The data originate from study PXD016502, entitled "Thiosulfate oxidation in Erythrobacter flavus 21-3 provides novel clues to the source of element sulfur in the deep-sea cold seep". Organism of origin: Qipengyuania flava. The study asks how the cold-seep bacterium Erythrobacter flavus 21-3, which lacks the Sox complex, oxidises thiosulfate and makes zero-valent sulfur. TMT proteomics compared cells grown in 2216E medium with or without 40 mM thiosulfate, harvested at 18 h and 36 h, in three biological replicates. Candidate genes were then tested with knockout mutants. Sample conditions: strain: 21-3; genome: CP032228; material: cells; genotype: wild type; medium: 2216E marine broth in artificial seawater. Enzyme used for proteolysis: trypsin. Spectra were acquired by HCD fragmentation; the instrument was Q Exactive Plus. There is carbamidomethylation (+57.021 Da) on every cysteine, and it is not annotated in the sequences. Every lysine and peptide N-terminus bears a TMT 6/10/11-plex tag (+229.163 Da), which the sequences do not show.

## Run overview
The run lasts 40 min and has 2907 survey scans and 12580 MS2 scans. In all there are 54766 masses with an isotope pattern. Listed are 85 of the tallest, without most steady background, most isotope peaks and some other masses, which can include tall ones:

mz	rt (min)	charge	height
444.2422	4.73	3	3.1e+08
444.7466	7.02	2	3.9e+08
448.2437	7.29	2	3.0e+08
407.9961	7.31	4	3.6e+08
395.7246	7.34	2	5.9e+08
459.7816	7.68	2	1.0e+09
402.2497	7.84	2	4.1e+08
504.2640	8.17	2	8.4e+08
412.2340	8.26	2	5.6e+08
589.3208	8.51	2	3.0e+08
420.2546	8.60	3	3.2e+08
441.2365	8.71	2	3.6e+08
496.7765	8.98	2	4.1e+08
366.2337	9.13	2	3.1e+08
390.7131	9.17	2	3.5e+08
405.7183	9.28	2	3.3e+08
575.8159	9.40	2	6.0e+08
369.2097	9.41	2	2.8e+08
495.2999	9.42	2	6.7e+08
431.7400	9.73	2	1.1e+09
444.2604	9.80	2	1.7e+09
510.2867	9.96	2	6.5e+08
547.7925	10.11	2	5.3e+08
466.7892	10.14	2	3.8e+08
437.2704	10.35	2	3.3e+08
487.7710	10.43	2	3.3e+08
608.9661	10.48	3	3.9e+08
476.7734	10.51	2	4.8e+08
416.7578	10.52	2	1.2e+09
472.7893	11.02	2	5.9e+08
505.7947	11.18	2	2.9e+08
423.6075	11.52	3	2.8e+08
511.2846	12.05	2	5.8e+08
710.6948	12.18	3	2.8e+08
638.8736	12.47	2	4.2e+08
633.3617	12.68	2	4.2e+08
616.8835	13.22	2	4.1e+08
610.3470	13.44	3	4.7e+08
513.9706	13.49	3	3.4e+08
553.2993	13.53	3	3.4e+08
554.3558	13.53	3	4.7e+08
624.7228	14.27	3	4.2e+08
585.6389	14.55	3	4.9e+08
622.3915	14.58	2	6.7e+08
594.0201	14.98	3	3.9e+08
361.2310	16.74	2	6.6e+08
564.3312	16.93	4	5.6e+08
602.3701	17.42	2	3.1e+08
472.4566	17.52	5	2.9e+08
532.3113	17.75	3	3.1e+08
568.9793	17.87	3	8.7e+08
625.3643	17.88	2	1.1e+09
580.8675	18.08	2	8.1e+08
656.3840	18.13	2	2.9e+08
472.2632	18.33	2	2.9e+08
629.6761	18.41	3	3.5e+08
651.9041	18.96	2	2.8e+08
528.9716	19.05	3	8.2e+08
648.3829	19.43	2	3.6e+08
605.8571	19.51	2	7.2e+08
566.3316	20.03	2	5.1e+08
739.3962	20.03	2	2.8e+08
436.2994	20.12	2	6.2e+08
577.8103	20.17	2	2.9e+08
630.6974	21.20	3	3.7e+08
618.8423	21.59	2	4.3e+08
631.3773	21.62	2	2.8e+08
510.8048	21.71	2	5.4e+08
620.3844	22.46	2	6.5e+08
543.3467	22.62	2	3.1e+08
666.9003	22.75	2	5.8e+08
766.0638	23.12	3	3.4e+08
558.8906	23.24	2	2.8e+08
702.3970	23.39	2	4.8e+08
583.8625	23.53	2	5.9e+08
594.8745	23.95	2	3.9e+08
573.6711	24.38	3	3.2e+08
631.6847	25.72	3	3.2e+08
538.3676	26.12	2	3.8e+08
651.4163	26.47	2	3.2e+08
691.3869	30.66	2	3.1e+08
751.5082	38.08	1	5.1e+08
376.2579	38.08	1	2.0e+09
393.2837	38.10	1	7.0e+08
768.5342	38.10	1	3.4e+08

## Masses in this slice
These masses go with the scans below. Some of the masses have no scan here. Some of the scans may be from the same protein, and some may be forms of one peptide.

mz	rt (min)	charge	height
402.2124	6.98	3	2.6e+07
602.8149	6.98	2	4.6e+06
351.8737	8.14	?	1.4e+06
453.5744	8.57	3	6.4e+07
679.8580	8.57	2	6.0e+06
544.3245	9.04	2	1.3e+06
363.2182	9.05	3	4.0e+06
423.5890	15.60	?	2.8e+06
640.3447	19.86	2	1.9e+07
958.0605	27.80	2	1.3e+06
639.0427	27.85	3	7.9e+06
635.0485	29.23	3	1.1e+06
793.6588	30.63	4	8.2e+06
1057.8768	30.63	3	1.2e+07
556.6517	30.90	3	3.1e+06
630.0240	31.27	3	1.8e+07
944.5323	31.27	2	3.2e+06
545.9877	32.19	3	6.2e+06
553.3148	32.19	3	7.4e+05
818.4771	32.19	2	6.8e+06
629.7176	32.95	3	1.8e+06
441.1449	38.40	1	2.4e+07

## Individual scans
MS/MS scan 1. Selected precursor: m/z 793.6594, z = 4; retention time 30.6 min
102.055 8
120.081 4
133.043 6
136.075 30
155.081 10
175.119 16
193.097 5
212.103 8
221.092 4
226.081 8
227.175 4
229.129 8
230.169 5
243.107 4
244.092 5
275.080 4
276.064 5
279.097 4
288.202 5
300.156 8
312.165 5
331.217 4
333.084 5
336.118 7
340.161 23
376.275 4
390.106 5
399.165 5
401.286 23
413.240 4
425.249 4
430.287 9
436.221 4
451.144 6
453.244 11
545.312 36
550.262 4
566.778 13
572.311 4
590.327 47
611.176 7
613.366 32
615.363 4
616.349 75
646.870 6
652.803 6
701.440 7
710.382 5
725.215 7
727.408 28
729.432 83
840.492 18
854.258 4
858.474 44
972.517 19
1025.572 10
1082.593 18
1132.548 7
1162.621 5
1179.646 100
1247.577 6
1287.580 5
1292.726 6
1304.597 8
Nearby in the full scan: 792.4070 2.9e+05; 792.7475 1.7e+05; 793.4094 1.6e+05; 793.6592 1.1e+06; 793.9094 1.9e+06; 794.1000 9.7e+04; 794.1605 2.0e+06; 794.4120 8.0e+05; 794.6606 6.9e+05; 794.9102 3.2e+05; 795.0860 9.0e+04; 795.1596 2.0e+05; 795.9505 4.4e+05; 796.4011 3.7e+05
Interpreted peaks: 175.119 is y1; 288.202 is y2; 401.286 is y3; 613.366 is y5; 727.408 is y6; 840.492 is y7; 1025.572 is y9; 1082.593 is y10; 1179.646 is y11; 590.327 is y11^2+; 1292.726 is y12; 646.870 is y12^2+; 331.217 is b1; 430.287 is b2; 545.312 is b3; 616.349 is b4; 729.432 is b5; 858.474 is b6; 972.517 is b7; 1132.548 is b8; 1247.577 is b9; 1304.597 is b10; 710.382 is y6-NH3; 1162.621 is y11-NH3; 1287.580 is b10-NH3; 701.440 is a5; 155.081 is PG internal; 193.097 is GY-CO internal; 212.103 is NP internal; 221.092 is GY internal; 226.081 is EN-H2O internal; 227.175 is LL internal; 243.107 is GGQ internal; 244.092 is EN internal; 275.080 is NC internal; 276.064 is CD internal; 279.097 is YD internal; 300.156 is DAI internal; 333.084 is CDG internal; 336.118 is DGY internal; 340.161 is PGGQ internal; 390.106 is NCD internal; 413.240 is DALL internal; 451.144 is DGYD internal; 453.244 is QINP internal; 102.055 is imm E; 133.043 is imm C(cam); 136.075 is imm Y; 230.169 is whole tag
Best match: TVDAIENCDGYDALLLPGGQINPDILR (very strong)
Protein: Type 1 glutamine amidotransferase (D0Y83_07485, A0A5P6NAY0, Qipengyuania flava)

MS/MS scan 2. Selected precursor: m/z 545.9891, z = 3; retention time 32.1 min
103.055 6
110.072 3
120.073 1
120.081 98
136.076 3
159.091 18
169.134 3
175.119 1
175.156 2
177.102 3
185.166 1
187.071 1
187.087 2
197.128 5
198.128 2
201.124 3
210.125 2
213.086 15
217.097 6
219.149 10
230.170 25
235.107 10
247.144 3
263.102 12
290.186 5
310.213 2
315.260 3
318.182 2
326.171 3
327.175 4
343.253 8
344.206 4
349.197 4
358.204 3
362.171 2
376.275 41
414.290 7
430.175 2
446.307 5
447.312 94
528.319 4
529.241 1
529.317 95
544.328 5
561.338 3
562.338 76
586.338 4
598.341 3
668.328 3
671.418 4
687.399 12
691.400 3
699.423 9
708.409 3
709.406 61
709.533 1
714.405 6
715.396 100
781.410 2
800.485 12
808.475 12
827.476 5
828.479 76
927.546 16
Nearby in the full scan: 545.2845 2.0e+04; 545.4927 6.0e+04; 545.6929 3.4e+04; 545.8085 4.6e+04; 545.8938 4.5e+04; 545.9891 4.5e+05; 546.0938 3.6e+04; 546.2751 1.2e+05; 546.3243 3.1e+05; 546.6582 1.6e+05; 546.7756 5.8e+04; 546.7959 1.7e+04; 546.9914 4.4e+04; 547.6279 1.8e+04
Interpreted peaks: 376.275 is y1; 447.312 is y2; 562.338 is y3; 709.406 is y4; 808.475 is y5; 343.253 is b1; 414.290 is b2; 529.317 is b3; 715.396 is b4; 828.479 is b5; 927.546 is b6; 544.328 is y3-H2O; 691.400 is y4-H2O; 315.260 is a1; 687.399 is a4; 800.485 is a5; 187.071 is AD internal; 219.149 is VF-CO internal; 235.107 is FD-CO internal; 247.144 is VF internal; 263.102 is FD internal; 362.171 is VFD internal; 120.081 is imm F; 159.091 is imm W; 230.170 is whole tag
Best match: LADWLVFDAK (very strong)
Protein: Glycine--tRNA ligase beta subunit (glyS, A0A3T1CIR9, Qipengyuania flava)

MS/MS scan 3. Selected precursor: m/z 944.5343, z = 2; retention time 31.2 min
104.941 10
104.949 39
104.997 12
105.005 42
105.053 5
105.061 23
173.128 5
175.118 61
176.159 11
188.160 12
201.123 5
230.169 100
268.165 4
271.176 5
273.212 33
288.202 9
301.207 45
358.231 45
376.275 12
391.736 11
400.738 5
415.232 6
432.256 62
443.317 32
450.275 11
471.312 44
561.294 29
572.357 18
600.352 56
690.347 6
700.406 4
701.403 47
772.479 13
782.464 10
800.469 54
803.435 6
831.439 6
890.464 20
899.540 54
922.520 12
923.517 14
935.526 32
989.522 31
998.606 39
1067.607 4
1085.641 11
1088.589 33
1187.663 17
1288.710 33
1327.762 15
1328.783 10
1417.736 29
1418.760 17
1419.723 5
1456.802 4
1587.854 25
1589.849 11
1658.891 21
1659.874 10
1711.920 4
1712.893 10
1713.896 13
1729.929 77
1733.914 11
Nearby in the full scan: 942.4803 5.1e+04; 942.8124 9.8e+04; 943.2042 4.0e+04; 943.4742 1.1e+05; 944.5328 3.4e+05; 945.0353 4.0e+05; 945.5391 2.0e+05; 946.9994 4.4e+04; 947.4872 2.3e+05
Interpreted peaks: 175.118 is y1; 288.202 is y2; 432.256 is y4; 561.294 is y5; 690.347 is y6; 803.435 is y7; 890.464 is y8; 989.522 is y9; 1088.589 is y10; 1187.663 is y11; 1288.710 is y12; 1417.736 is y13; 1587.854 is y15; 301.207 is b1; 358.231 is b2; 471.312 is b3; 600.352 is b4; 701.403 is b5; 800.469 is b6; 899.540 is b7; 998.606 is b8; 1085.641 is b9; 1327.762 is b11; 1456.802 is b12; 271.176 is y2-NH3; 415.232 is y4-NH3; 782.464 is b6-H2O; 273.212 is a1; 443.317 is a3; 572.357 is a4; 772.479 is a6; 935.526 is prec-H2O^2+; 173.128 is TV-CO internal; 201.123 is TV internal; 230.169 is whole tag
Best match: AGIETVVVSLEEGSIR (very strong)
Protein: Type 1 glutamine amidotransferase (D0Y83_07485, A0A5P6NAY0, Qipengyuania flava)

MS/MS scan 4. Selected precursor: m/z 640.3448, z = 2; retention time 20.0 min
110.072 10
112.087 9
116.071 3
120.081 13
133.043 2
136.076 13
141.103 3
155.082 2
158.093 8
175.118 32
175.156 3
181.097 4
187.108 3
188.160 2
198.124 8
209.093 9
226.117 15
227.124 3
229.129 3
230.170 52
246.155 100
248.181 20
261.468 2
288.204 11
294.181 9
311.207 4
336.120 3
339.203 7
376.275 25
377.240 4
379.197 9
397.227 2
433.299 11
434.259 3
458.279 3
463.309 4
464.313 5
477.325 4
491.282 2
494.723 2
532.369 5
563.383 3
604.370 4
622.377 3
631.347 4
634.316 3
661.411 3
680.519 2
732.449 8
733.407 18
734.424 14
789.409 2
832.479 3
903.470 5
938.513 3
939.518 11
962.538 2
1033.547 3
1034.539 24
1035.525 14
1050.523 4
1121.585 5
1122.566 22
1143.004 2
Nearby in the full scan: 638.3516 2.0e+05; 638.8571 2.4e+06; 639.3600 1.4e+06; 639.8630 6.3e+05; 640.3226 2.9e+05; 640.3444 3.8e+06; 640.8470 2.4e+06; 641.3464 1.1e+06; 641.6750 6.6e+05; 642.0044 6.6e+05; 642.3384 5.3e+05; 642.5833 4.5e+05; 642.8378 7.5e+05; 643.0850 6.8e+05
Interpreted peaks: 175.118 is y1; 246.155 is y2; 789.409 is y7; 377.240 is b1; 434.259 is b2; 491.282 is b3; 604.370 is b4; 733.407 is b5; 832.479 is b6; 1034.539 is b8; 158.093 is y1-NH3; 229.129 is y2-NH3; 631.347 is prec-H2O^2+; 112.087 is imm R-NH3; 120.081 is imm F; 230.170 is whole tag
Best match: FGGLEVSDAR (very strong)
Protein: IS3 family transposase (D0Y83_10970, A0A5P6NCE2, Qipengyuania flava)

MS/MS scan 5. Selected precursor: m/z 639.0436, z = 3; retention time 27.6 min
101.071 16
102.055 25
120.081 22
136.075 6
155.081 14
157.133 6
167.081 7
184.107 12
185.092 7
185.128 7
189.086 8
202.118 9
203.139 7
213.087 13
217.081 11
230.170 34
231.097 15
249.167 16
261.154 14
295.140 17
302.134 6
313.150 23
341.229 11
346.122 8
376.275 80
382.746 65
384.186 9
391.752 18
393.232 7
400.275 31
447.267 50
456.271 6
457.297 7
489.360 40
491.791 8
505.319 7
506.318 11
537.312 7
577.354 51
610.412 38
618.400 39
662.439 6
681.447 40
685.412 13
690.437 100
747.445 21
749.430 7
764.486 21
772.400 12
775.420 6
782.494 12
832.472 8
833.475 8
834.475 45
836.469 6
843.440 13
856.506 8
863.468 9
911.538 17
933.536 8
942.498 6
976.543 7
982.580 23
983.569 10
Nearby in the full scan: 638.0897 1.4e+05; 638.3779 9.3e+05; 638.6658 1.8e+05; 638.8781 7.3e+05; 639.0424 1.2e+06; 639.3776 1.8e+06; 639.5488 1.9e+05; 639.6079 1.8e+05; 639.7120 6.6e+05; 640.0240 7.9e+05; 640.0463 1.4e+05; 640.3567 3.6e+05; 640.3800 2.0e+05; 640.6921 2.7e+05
Interpreted peaks: 376.275 is y1; 489.360 is y2; 618.400 is y3; 747.445 is y4; 834.475 is y5; 933.536 is y6; 400.275 is b2; 610.412 is b4; 681.447 is b5; 782.494 is b6; 911.538 is b7; 982.580 is b8; 749.430 is y12-H2O^2+; 764.486 is b6-H2O; 302.134 is ATE internal; 346.122 is SEE internal; 102.055 is imm E; 230.170 is whole tag
Best match: GLPLATEAVSEELK (very strong)
Protein: Glycine--tRNA ligase beta subunit (glyS, A0A3T1CIR9, Qipengyuania flava)

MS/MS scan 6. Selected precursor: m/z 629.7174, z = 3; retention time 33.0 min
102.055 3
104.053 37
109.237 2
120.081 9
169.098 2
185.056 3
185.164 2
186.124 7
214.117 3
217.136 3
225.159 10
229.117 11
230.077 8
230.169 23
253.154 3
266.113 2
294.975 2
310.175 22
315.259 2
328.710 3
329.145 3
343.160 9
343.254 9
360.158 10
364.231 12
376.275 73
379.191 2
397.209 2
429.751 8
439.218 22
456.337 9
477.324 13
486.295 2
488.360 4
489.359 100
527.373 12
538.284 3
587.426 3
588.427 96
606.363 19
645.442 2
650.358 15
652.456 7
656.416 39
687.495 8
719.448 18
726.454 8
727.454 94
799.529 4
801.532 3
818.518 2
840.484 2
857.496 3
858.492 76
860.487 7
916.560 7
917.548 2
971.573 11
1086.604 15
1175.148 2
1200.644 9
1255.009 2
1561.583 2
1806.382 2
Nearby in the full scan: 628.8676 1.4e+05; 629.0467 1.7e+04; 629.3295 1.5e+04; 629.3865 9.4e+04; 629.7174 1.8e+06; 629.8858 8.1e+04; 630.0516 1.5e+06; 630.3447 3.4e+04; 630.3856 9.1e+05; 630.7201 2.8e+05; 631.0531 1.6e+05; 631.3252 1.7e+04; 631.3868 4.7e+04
Interpreted peaks: 376.275 is y1; 489.359 is y2; 588.427 is y3; 687.495 is y4; 801.532 is y5; 916.560 is y6; 343.254 is b1; 456.337 is b2; 527.373 is b3; 656.416 is b4; 727.454 is b5; 858.492 is b6; 971.573 is b7; 1086.604 is b8; 1200.644 is b9; 840.484 is b6-H2O; 315.259 is a1; 186.124 is NV-CO internal; 214.117 is NV internal; 229.117 is LD internal; 230.077 is DN internal; 329.145 is DNV internal; 343.160 is LDN internal; 360.158 is MLD internal; 102.055 is imm E; 104.053 is imm M; 230.169 is whole tag
Best match: LLAEAMLDNVVLK (very strong)
Protein: IS3 family transposase (D0Y83_10970, A0A5P6NCE2, Qipengyuania flava)

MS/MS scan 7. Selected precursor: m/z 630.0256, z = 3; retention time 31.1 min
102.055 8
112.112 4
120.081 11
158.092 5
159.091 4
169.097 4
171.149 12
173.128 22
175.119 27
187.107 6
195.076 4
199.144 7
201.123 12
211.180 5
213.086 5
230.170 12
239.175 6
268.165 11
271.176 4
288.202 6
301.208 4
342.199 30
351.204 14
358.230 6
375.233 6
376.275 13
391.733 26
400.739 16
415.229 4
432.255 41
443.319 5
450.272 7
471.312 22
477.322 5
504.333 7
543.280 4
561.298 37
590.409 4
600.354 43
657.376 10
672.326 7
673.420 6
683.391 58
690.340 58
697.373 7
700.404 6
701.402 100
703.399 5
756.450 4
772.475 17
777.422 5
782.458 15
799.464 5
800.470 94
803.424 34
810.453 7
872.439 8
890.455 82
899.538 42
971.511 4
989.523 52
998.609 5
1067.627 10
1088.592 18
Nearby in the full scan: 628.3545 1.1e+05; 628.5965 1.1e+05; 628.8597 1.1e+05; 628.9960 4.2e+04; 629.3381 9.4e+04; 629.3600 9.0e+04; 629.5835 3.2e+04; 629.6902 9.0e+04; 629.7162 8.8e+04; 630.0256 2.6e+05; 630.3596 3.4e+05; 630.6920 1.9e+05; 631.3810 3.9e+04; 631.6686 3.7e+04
Same neutral mass as scan 3, at another charge and at about the same time. Shared peaks include scan 3's y2, y4, y5, y6, y7, y8, y9 and y10.
Interpreted peaks: 175.119 is y1; 288.202 is y2; 375.233 is y3; 432.255 is y4; 561.298 is y5; 690.340 is y6; 803.424 is y7; 890.455 is y8; 989.523 is y9; 1088.592 is y10; 301.208 is b1; 358.230 is b2; 471.312 is b3; 600.354 is b4; 701.402 is b5; 800.470 is b6; 899.538 is b7; 998.609 is b8; 158.092 is y1-NH3; 271.176 is y2-NH3; 415.229 is y4-NH3; 672.326 is y6-H2O; 872.439 is y8-H2O; 971.511 is y9-H2O; 683.391 is b5-H2O; 782.458 is b6-H2O; 1067.627 is b9-H2O; 443.319 is a3; 772.475 is a6; 169.097 is VS-H2O internal; 171.149 is VV-CO internal; 173.128 is TV-CO internal; 187.107 is VS internal; 199.144 is VV internal; 201.123 is TV internal; 102.055 is imm E; 230.170 is whole tag
Best match: AGIETVVVSLEEGSIR (very strong)
Protein: Type 1 glutamine amidotransferase (D0Y83_07485, A0A5P6NAY0, Qipengyuania flava)

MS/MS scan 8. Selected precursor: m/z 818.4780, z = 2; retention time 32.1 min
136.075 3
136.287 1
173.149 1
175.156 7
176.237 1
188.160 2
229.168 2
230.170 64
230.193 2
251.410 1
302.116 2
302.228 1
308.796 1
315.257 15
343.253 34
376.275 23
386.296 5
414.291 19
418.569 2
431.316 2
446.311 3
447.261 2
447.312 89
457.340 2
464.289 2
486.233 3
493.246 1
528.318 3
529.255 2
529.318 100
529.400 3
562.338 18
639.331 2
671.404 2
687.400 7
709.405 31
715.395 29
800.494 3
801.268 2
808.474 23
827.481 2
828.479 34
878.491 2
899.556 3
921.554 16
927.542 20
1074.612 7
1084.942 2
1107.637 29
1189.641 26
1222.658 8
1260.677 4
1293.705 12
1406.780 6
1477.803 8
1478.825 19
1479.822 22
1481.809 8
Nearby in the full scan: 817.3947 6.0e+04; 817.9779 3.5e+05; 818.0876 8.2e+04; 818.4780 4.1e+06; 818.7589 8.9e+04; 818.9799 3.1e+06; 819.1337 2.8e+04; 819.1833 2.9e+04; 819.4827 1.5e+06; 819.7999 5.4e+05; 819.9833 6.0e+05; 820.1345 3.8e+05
The same neutral mass as scan 2, at another charge and at about the same time. Shared peaks include that scan's b4, b5, b6, y1, y2, y3, y4 and y5.
Interpreted peaks: 376.275 is y1; 447.312 is y2; 562.338 is y3; 709.405 is y4; 808.474 is y5; 921.554 is y6; 1107.637 is y7; 1222.658 is y8; 1293.705 is y9; 343.253 is b1; 414.291 is b2; 529.318 is b3; 715.395 is b4; 828.479 is b5; 927.542 is b6; 1074.612 is b7; 1189.641 is b8; 1260.677 is b9; 315.257 is a1; 386.296 is a2; 687.400 is a4; 899.556 is a6; 486.233 is ADWL internal; 230.170 is whole tag
Best match: LADWLVFDAK (very strong)
Protein: Glycine--tRNA ligase beta subunit (glyS, A0A3T1CIR9, Qipengyuania flava)

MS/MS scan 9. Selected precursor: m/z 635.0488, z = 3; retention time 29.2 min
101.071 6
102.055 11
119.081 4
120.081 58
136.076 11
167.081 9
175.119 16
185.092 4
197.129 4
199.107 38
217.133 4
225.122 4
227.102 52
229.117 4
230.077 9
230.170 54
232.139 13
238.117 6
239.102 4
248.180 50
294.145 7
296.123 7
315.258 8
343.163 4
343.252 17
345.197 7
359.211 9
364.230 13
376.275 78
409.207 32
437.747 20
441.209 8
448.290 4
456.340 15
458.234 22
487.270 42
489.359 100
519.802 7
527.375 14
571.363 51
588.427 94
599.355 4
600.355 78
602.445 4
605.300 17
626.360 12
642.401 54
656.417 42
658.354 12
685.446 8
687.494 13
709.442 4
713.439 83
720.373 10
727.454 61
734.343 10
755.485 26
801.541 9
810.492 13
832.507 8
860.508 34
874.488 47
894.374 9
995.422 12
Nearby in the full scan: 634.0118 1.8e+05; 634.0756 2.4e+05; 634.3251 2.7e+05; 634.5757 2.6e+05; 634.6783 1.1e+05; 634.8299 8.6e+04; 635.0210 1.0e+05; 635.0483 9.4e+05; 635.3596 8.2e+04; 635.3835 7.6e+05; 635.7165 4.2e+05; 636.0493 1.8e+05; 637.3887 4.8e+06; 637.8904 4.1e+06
Against scan 6, the neutral mass is about 15.99 Da heavier. Recurring here: scan 6's b3, b4, b5, y1, y2, y3, y4 and y5. Shifted by that mass: scan 6's b6 to 874.488.
Interpreted peaks: 376.275 is y1; 489.359 is y2; 588.427 is y3; 687.494 is y4; 801.541 is y5; 343.252 is b1; 456.340 is b2; 527.375 is b3; 656.417 is b4; 727.454 is b5; 874.488 is b6; 709.442 is b5-H2O; 810.492 is b6-CH4SO; 315.258 is a1; 343.163 is LDN internal; 102.055 is imm E; 230.170 is whole tag
Best match: LLAEAM[Oxidation]LDNVVLK (very strong)
Protein: IS3 family transposase (D0Y83_10970, A0A5P6NCE2, Qipengyuania flava)

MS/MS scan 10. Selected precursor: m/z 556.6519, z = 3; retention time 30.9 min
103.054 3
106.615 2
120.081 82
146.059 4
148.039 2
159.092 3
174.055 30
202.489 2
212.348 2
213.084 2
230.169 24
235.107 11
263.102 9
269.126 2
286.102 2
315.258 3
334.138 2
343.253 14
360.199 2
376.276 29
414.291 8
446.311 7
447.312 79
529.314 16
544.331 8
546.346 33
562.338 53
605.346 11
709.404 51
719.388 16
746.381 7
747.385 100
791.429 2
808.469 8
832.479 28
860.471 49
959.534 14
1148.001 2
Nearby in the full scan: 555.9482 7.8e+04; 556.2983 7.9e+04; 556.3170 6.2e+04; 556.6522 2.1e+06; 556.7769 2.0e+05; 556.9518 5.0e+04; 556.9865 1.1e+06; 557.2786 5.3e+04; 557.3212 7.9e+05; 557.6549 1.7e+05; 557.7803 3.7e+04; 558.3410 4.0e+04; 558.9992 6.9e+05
Against scan 2, the neutral mass is about 31.99 Da heavier. Recurring here: that scan's b1, b2, b3, y1, y2, y3, y4 and y5. Shifted by that mass: that scan's b4 to 747.385, b5 to 860.471, b6 to 959.534.
Interpreted peaks: 376.276 is y1; 447.312 is y2; 562.338 is y3; 709.404 is y4; 808.469 is y5; 343.253 is b1; 414.291 is b2; 529.314 is b3; 747.385 is b4; 860.471 is b5; 959.534 is b6; 544.331 is y3-H2O; 315.258 is a1; 719.388 is a4; 832.479 is a5; 235.107 is FD-CO internal; 263.102 is FD internal; 334.138 is FDA internal; 120.081 is imm F; 159.092 is imm W; 230.169 is whole tag
Best match: LADW[Dioxidation]LVFDAK (strong)
Protein: Glycine--tRNA ligase beta subunit (glyS, A0A3T1CIR9, Qipengyuania flava)

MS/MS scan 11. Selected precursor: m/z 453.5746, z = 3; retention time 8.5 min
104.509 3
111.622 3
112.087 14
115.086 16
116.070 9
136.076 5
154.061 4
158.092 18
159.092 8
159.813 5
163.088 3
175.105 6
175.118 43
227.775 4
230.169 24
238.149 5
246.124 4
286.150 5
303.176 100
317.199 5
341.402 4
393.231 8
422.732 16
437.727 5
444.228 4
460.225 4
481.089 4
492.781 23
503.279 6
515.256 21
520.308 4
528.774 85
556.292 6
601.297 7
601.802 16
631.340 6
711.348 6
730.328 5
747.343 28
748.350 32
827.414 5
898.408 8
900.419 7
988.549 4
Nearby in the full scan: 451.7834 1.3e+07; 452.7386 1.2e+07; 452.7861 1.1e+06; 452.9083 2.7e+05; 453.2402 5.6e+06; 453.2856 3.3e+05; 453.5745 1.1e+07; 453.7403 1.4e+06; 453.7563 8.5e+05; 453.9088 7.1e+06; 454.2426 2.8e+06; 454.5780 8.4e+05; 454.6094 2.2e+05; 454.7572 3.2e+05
Interpreted peaks: 175.118 is y1; 303.176 is y2; 515.256 is y4; 317.199 is b1; 503.279 is b2; 631.340 is b3; 422.732 is b5^2+; 528.774 is b7^2+; 158.092 is y1-NH3; 286.150 is y2-NH3; 711.348 is y6-NH3; 112.087 is imm R-NH3; 159.092 is imm W; 230.169 is whole tag
Best match: SWQGRPDQR (very strong)
Protein: Glycine--tRNA ligase beta subunit (glyS, A0A3T1CIR9, Qipengyuania flava)

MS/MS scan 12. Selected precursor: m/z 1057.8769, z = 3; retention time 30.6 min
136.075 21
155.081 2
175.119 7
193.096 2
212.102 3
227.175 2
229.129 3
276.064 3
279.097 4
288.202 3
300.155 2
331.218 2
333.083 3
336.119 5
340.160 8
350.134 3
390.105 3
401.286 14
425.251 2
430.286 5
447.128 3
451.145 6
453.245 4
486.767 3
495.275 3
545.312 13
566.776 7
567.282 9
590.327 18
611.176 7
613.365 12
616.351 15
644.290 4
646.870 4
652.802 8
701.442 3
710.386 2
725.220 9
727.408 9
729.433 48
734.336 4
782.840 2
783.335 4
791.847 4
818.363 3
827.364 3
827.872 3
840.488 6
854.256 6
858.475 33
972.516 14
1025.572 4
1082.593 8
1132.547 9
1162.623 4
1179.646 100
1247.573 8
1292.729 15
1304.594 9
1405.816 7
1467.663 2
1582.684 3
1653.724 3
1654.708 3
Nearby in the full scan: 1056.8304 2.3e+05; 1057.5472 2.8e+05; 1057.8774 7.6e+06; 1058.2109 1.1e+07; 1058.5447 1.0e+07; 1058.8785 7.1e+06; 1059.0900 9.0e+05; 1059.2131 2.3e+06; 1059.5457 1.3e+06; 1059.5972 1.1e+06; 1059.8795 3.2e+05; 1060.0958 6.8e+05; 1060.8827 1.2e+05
Same neutral mass as scan 1, in a different charge state and at about the same time. The peaks in common include that scan's y6, y7, y9, y10, y11, y11^2+, y12 and y12^2+.
Interpreted peaks: 175.119 is y1; 288.202 is y2; 401.286 is y3; 613.365 is y5; 727.408 is y6; 840.488 is y7; 1025.572 is y9; 1082.593 is y10; 1179.646 is y11; 590.327 is y11^2+; 1292.729 is y12; 646.870 is y12^2+; 1405.816 is y13; 331.218 is b1; 430.286 is b2; 545.312 is b3; 616.351 is b4; 729.433 is b5; 858.475 is b6; 972.516 is b7; 1132.547 is b8; 1247.573 is b9; 1304.594 is b10; 1467.663 is b11; 1582.684 is b12; 1653.724 is b13; 710.386 is y6-NH3; 1162.623 is y11-NH3; 701.442 is a5; 155.081 is PG internal; 212.102 is NP internal; 227.175 is LL internal; 276.064 is CD internal; 279.097 is YD internal; 300.155 is DAI internal; 333.083 is CDG internal; 336.119 is DGY internal; 340.160 is PGGQ internal; 350.134 is YDA internal; 390.105 is NCD internal; 447.128 is NCDG internal; 451.145 is DGYD internal; 453.245 is QINP internal; 136.075 is imm Y
Best match: TVDAIENCDGYDALLLPGGQINPDILR (very strong)
Protein: Type 1 glutamine amidotransferase (D0Y83_07485, A0A5P6NAY0, Qipengyuania flava)

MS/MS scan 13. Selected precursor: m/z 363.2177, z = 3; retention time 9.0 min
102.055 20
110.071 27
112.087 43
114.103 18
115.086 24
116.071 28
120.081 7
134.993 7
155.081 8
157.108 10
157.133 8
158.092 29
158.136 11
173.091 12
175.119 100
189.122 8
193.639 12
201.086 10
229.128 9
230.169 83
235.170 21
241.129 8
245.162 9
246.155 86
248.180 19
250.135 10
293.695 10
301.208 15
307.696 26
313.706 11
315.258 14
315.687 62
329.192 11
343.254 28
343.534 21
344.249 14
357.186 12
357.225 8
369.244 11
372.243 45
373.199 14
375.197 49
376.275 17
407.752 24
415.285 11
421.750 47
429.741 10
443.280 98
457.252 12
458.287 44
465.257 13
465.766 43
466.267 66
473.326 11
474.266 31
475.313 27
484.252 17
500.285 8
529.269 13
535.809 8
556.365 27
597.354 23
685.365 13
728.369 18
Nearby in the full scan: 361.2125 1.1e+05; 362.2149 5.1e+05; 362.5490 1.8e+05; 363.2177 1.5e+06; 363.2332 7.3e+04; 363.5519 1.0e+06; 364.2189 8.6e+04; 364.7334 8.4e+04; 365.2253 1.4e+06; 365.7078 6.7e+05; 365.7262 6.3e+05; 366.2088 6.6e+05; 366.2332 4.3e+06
Interpreted peaks: 175.119 is y1; 246.155 is y2; 375.197 is y3; 474.266 is y4; 315.687 is y5^2+; 373.199 is y6^2+; 343.254 is b1; 458.287 is b2; 307.696 is b3^2+; 357.225 is b4^2+; 421.750 is b5^2+; 157.108 is y1-H2O; 158.092 is y1-NH3; 229.128 is y2-NH3; 357.186 is y3-H2O; 728.369 is y6-NH3; 597.354 is b3-NH3; 315.258 is a1; 102.055 is imm E; 112.087 is imm R-NH3; 230.169 is whole tag
Best match: IDRVEAR (very strong)
Protein: Glycine--tRNA ligase beta subunit (glyS, A0A3T1CIR9, Qipengyuania flava)

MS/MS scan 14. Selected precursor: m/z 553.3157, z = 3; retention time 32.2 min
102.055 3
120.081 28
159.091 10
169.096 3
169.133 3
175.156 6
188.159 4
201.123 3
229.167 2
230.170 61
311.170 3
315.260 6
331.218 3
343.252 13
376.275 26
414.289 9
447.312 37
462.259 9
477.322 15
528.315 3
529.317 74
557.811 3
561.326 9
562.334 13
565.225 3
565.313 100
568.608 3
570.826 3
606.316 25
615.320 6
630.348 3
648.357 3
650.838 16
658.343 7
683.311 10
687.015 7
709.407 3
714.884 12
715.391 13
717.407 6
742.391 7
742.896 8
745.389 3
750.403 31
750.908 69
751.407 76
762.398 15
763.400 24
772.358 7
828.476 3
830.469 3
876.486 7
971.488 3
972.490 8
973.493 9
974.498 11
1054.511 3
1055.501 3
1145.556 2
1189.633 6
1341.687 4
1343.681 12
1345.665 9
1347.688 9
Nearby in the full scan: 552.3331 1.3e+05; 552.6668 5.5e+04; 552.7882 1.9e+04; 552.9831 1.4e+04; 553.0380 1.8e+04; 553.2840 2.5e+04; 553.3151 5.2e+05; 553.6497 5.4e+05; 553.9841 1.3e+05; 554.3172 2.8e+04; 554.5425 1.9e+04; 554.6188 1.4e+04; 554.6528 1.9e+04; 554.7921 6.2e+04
Interpreted peaks: no assignments
Best match: none found

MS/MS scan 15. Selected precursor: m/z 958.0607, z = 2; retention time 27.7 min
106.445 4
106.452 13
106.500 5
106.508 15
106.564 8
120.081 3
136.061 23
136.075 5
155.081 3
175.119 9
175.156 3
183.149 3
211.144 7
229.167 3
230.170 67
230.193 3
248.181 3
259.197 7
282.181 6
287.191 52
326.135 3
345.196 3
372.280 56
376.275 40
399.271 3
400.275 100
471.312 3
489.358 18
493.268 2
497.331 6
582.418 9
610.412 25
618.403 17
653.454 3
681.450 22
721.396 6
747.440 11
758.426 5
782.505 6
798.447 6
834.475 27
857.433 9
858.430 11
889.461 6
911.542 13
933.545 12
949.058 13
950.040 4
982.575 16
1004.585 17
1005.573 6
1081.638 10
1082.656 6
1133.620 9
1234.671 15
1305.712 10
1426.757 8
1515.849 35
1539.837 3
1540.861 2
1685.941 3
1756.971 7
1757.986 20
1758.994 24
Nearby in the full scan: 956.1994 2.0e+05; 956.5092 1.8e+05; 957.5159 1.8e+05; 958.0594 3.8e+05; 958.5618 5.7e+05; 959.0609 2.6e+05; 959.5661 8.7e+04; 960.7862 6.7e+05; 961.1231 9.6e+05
The same neutral mass as scan 5, at another charge and at about the same time. Shared peaks include that scan's b7, b8, y1, y2, y3, y4, y5 and y6.
Interpreted peaks: 376.275 is y1; 489.358 is y2; 618.403 is y3; 747.440 is y4; 834.475 is y5; 933.545 is y6; 1004.585 is y7; 1133.620 is y8; 1234.671 is y9; 1305.712 is y10; 1515.849 is y12; 758.426 is y12^2+; 287.191 is b1; 400.275 is b2; 497.331 is b3; 610.412 is b4; 681.450 is b5; 782.505 is b6; 911.542 is b7; 982.575 is b8; 1081.638 is b9; 1426.757 is b12; 1539.837 is b13; 259.197 is a1; 372.280 is a2; 582.418 is a4; 653.454 is a5; 949.058 is prec-H2O^2+; 183.149 is LP-CO internal; 211.144 is LP internal; 282.181 is PLA internal; 230.170 is whole tag
Best match: GLPLATEAVSEELK (very strong)
Protein: Glycine--tRNA ligase beta subunit (glyS, A0A3T1CIR9, Qipengyuania flava)

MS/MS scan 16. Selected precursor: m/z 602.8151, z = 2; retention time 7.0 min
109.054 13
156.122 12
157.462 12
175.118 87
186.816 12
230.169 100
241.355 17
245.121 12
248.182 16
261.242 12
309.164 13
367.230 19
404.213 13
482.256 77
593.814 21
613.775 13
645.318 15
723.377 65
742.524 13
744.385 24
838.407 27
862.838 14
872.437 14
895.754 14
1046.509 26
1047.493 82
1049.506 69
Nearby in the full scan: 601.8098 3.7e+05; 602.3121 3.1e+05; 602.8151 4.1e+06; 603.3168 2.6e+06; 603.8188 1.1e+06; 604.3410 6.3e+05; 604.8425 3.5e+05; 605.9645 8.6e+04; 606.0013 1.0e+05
Interpreted peaks: 175.118 is y1; 723.377 is y6; 838.407 is y7; 367.230 is b1; 482.256 is b2; 645.318 is b3; 744.385 is b4; 872.437 is b5; 245.121 is y2-NH3; 593.814 is prec-H2O^2+; 230.169 is whole tag
Best match: HDYVQASR (very strong)
Protein: Glycine--tRNA ligase beta subunit (glyS, A0A3T1CIR9, Qipengyuania flava)

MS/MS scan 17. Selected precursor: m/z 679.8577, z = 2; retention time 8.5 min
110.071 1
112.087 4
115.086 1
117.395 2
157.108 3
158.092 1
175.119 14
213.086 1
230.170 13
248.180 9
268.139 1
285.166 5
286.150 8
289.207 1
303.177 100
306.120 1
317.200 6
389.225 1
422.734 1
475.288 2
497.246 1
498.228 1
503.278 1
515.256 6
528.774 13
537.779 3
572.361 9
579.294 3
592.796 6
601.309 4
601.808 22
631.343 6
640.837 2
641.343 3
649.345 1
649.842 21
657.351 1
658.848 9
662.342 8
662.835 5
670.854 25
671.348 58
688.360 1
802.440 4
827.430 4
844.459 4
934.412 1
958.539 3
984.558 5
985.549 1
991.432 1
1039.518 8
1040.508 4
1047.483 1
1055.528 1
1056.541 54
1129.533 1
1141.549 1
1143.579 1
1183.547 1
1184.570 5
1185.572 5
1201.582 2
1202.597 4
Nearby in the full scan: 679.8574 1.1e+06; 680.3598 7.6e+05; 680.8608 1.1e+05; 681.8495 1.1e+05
Same neutral mass as scan 11, in a different charge state and at about the same time. The peaks in common include that scan's b1, b2, b3, b5^2+, b7^2+, y1, y2 and y4.
Interpreted peaks: 175.119 is y1; 303.177 is y2; 515.256 is y4; 317.200 is b1; 503.278 is b2; 631.343 is b3; 688.360 is b4; 844.459 is b5; 422.734 is b5^2+; 1056.541 is b7; 528.774 is b7^2+; 157.108 is y1-H2O; 158.092 is y1-NH3; 285.166 is y2-H2O; 286.150 is y2-NH3; 497.246 is y4-H2O; 498.228 is y4-NH3; 827.430 is b5-NH3; 1039.518 is b7-NH3; 289.207 is a1; 475.288 is a2; 670.854 is prec-H2O^2+; 213.086 is PD internal; 112.087 is imm R-NH3; 230.170 is whole tag
Best match: SWQGRPDQR (very strong)
Protein: Glycine--tRNA ligase beta subunit (glyS, A0A3T1CIR9, Qipengyuania flava)

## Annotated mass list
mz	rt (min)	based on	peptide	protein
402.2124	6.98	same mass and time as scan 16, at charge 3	HDYVQASR	glyS
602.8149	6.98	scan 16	HDYVQASR	glyS
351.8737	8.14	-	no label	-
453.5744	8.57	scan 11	SWQGRPDQR	glyS
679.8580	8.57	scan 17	SWQGRPDQR	glyS
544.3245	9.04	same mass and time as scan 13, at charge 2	IDRVEAR	glyS
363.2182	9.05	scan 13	IDRVEAR	glyS
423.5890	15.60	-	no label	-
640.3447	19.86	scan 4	FGGLEVSDAR	IS3 family transposase (A0A5P6NCE2)
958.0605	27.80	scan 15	GLPLATEAVSEELK	glyS
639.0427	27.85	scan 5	GLPLATEAVSEELK	glyS
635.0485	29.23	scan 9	LLAEAM[Oxidation]LDNVVLK	IS3 family transposase (A0A5P6NCE2)
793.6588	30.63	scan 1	TVDAIENCDGYDALLLPGGQINPDILR	Type 1 glutamine amidotransferase (A0A5P6NAY0)
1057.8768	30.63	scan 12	TVDAIENCDGYDALLLPGGQINPDILR	Type 1 glutamine amidotransferase (A0A5P6NAY0)
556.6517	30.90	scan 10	LADW[Dioxidation]LVFDAK	glyS
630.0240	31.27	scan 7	AGIETVVVSLEEGSIR	Type 1 glutamine amidotransferase (A0A5P6NAY0)
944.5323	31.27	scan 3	AGIETVVVSLEEGSIR	Type 1 glutamine amidotransferase (A0A5P6NAY0)
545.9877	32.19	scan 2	LADWLVFDAK	glyS
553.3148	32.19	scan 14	no label	-
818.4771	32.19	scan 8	LADWLVFDAK	glyS
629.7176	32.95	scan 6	LLAEAMLDNVVLK	IS3 family transposase (A0A5P6NCE2)
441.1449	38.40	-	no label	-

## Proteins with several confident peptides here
- Scans 1, 3, 7 and 12: 2 peptides of Type 1 glutamine amidotransferase (D0Y83_07485, A0A5P6NAY0, Qipengyuania flava). These scans cover residues 28-43 and 59-85 of its 185 residues.
- Scans 2, 5, 8, 10, 11, 13, 15, 16 and 17: 5 peptides of Glycine--tRNA ligase beta subunit (glyS, A0A3T1CIR9, Qipengyuania flava). These scans cover residues 58-71, 367-376 and 537-560 of its 719 residues.
- Scans 4, 6 and 9: 2 peptides of IS3 family transposase (D0Y83_10970, A0A5P6NCE2, Qipengyuania flava). These scans cover residues 45-54 and 69-81 of its 383 residues.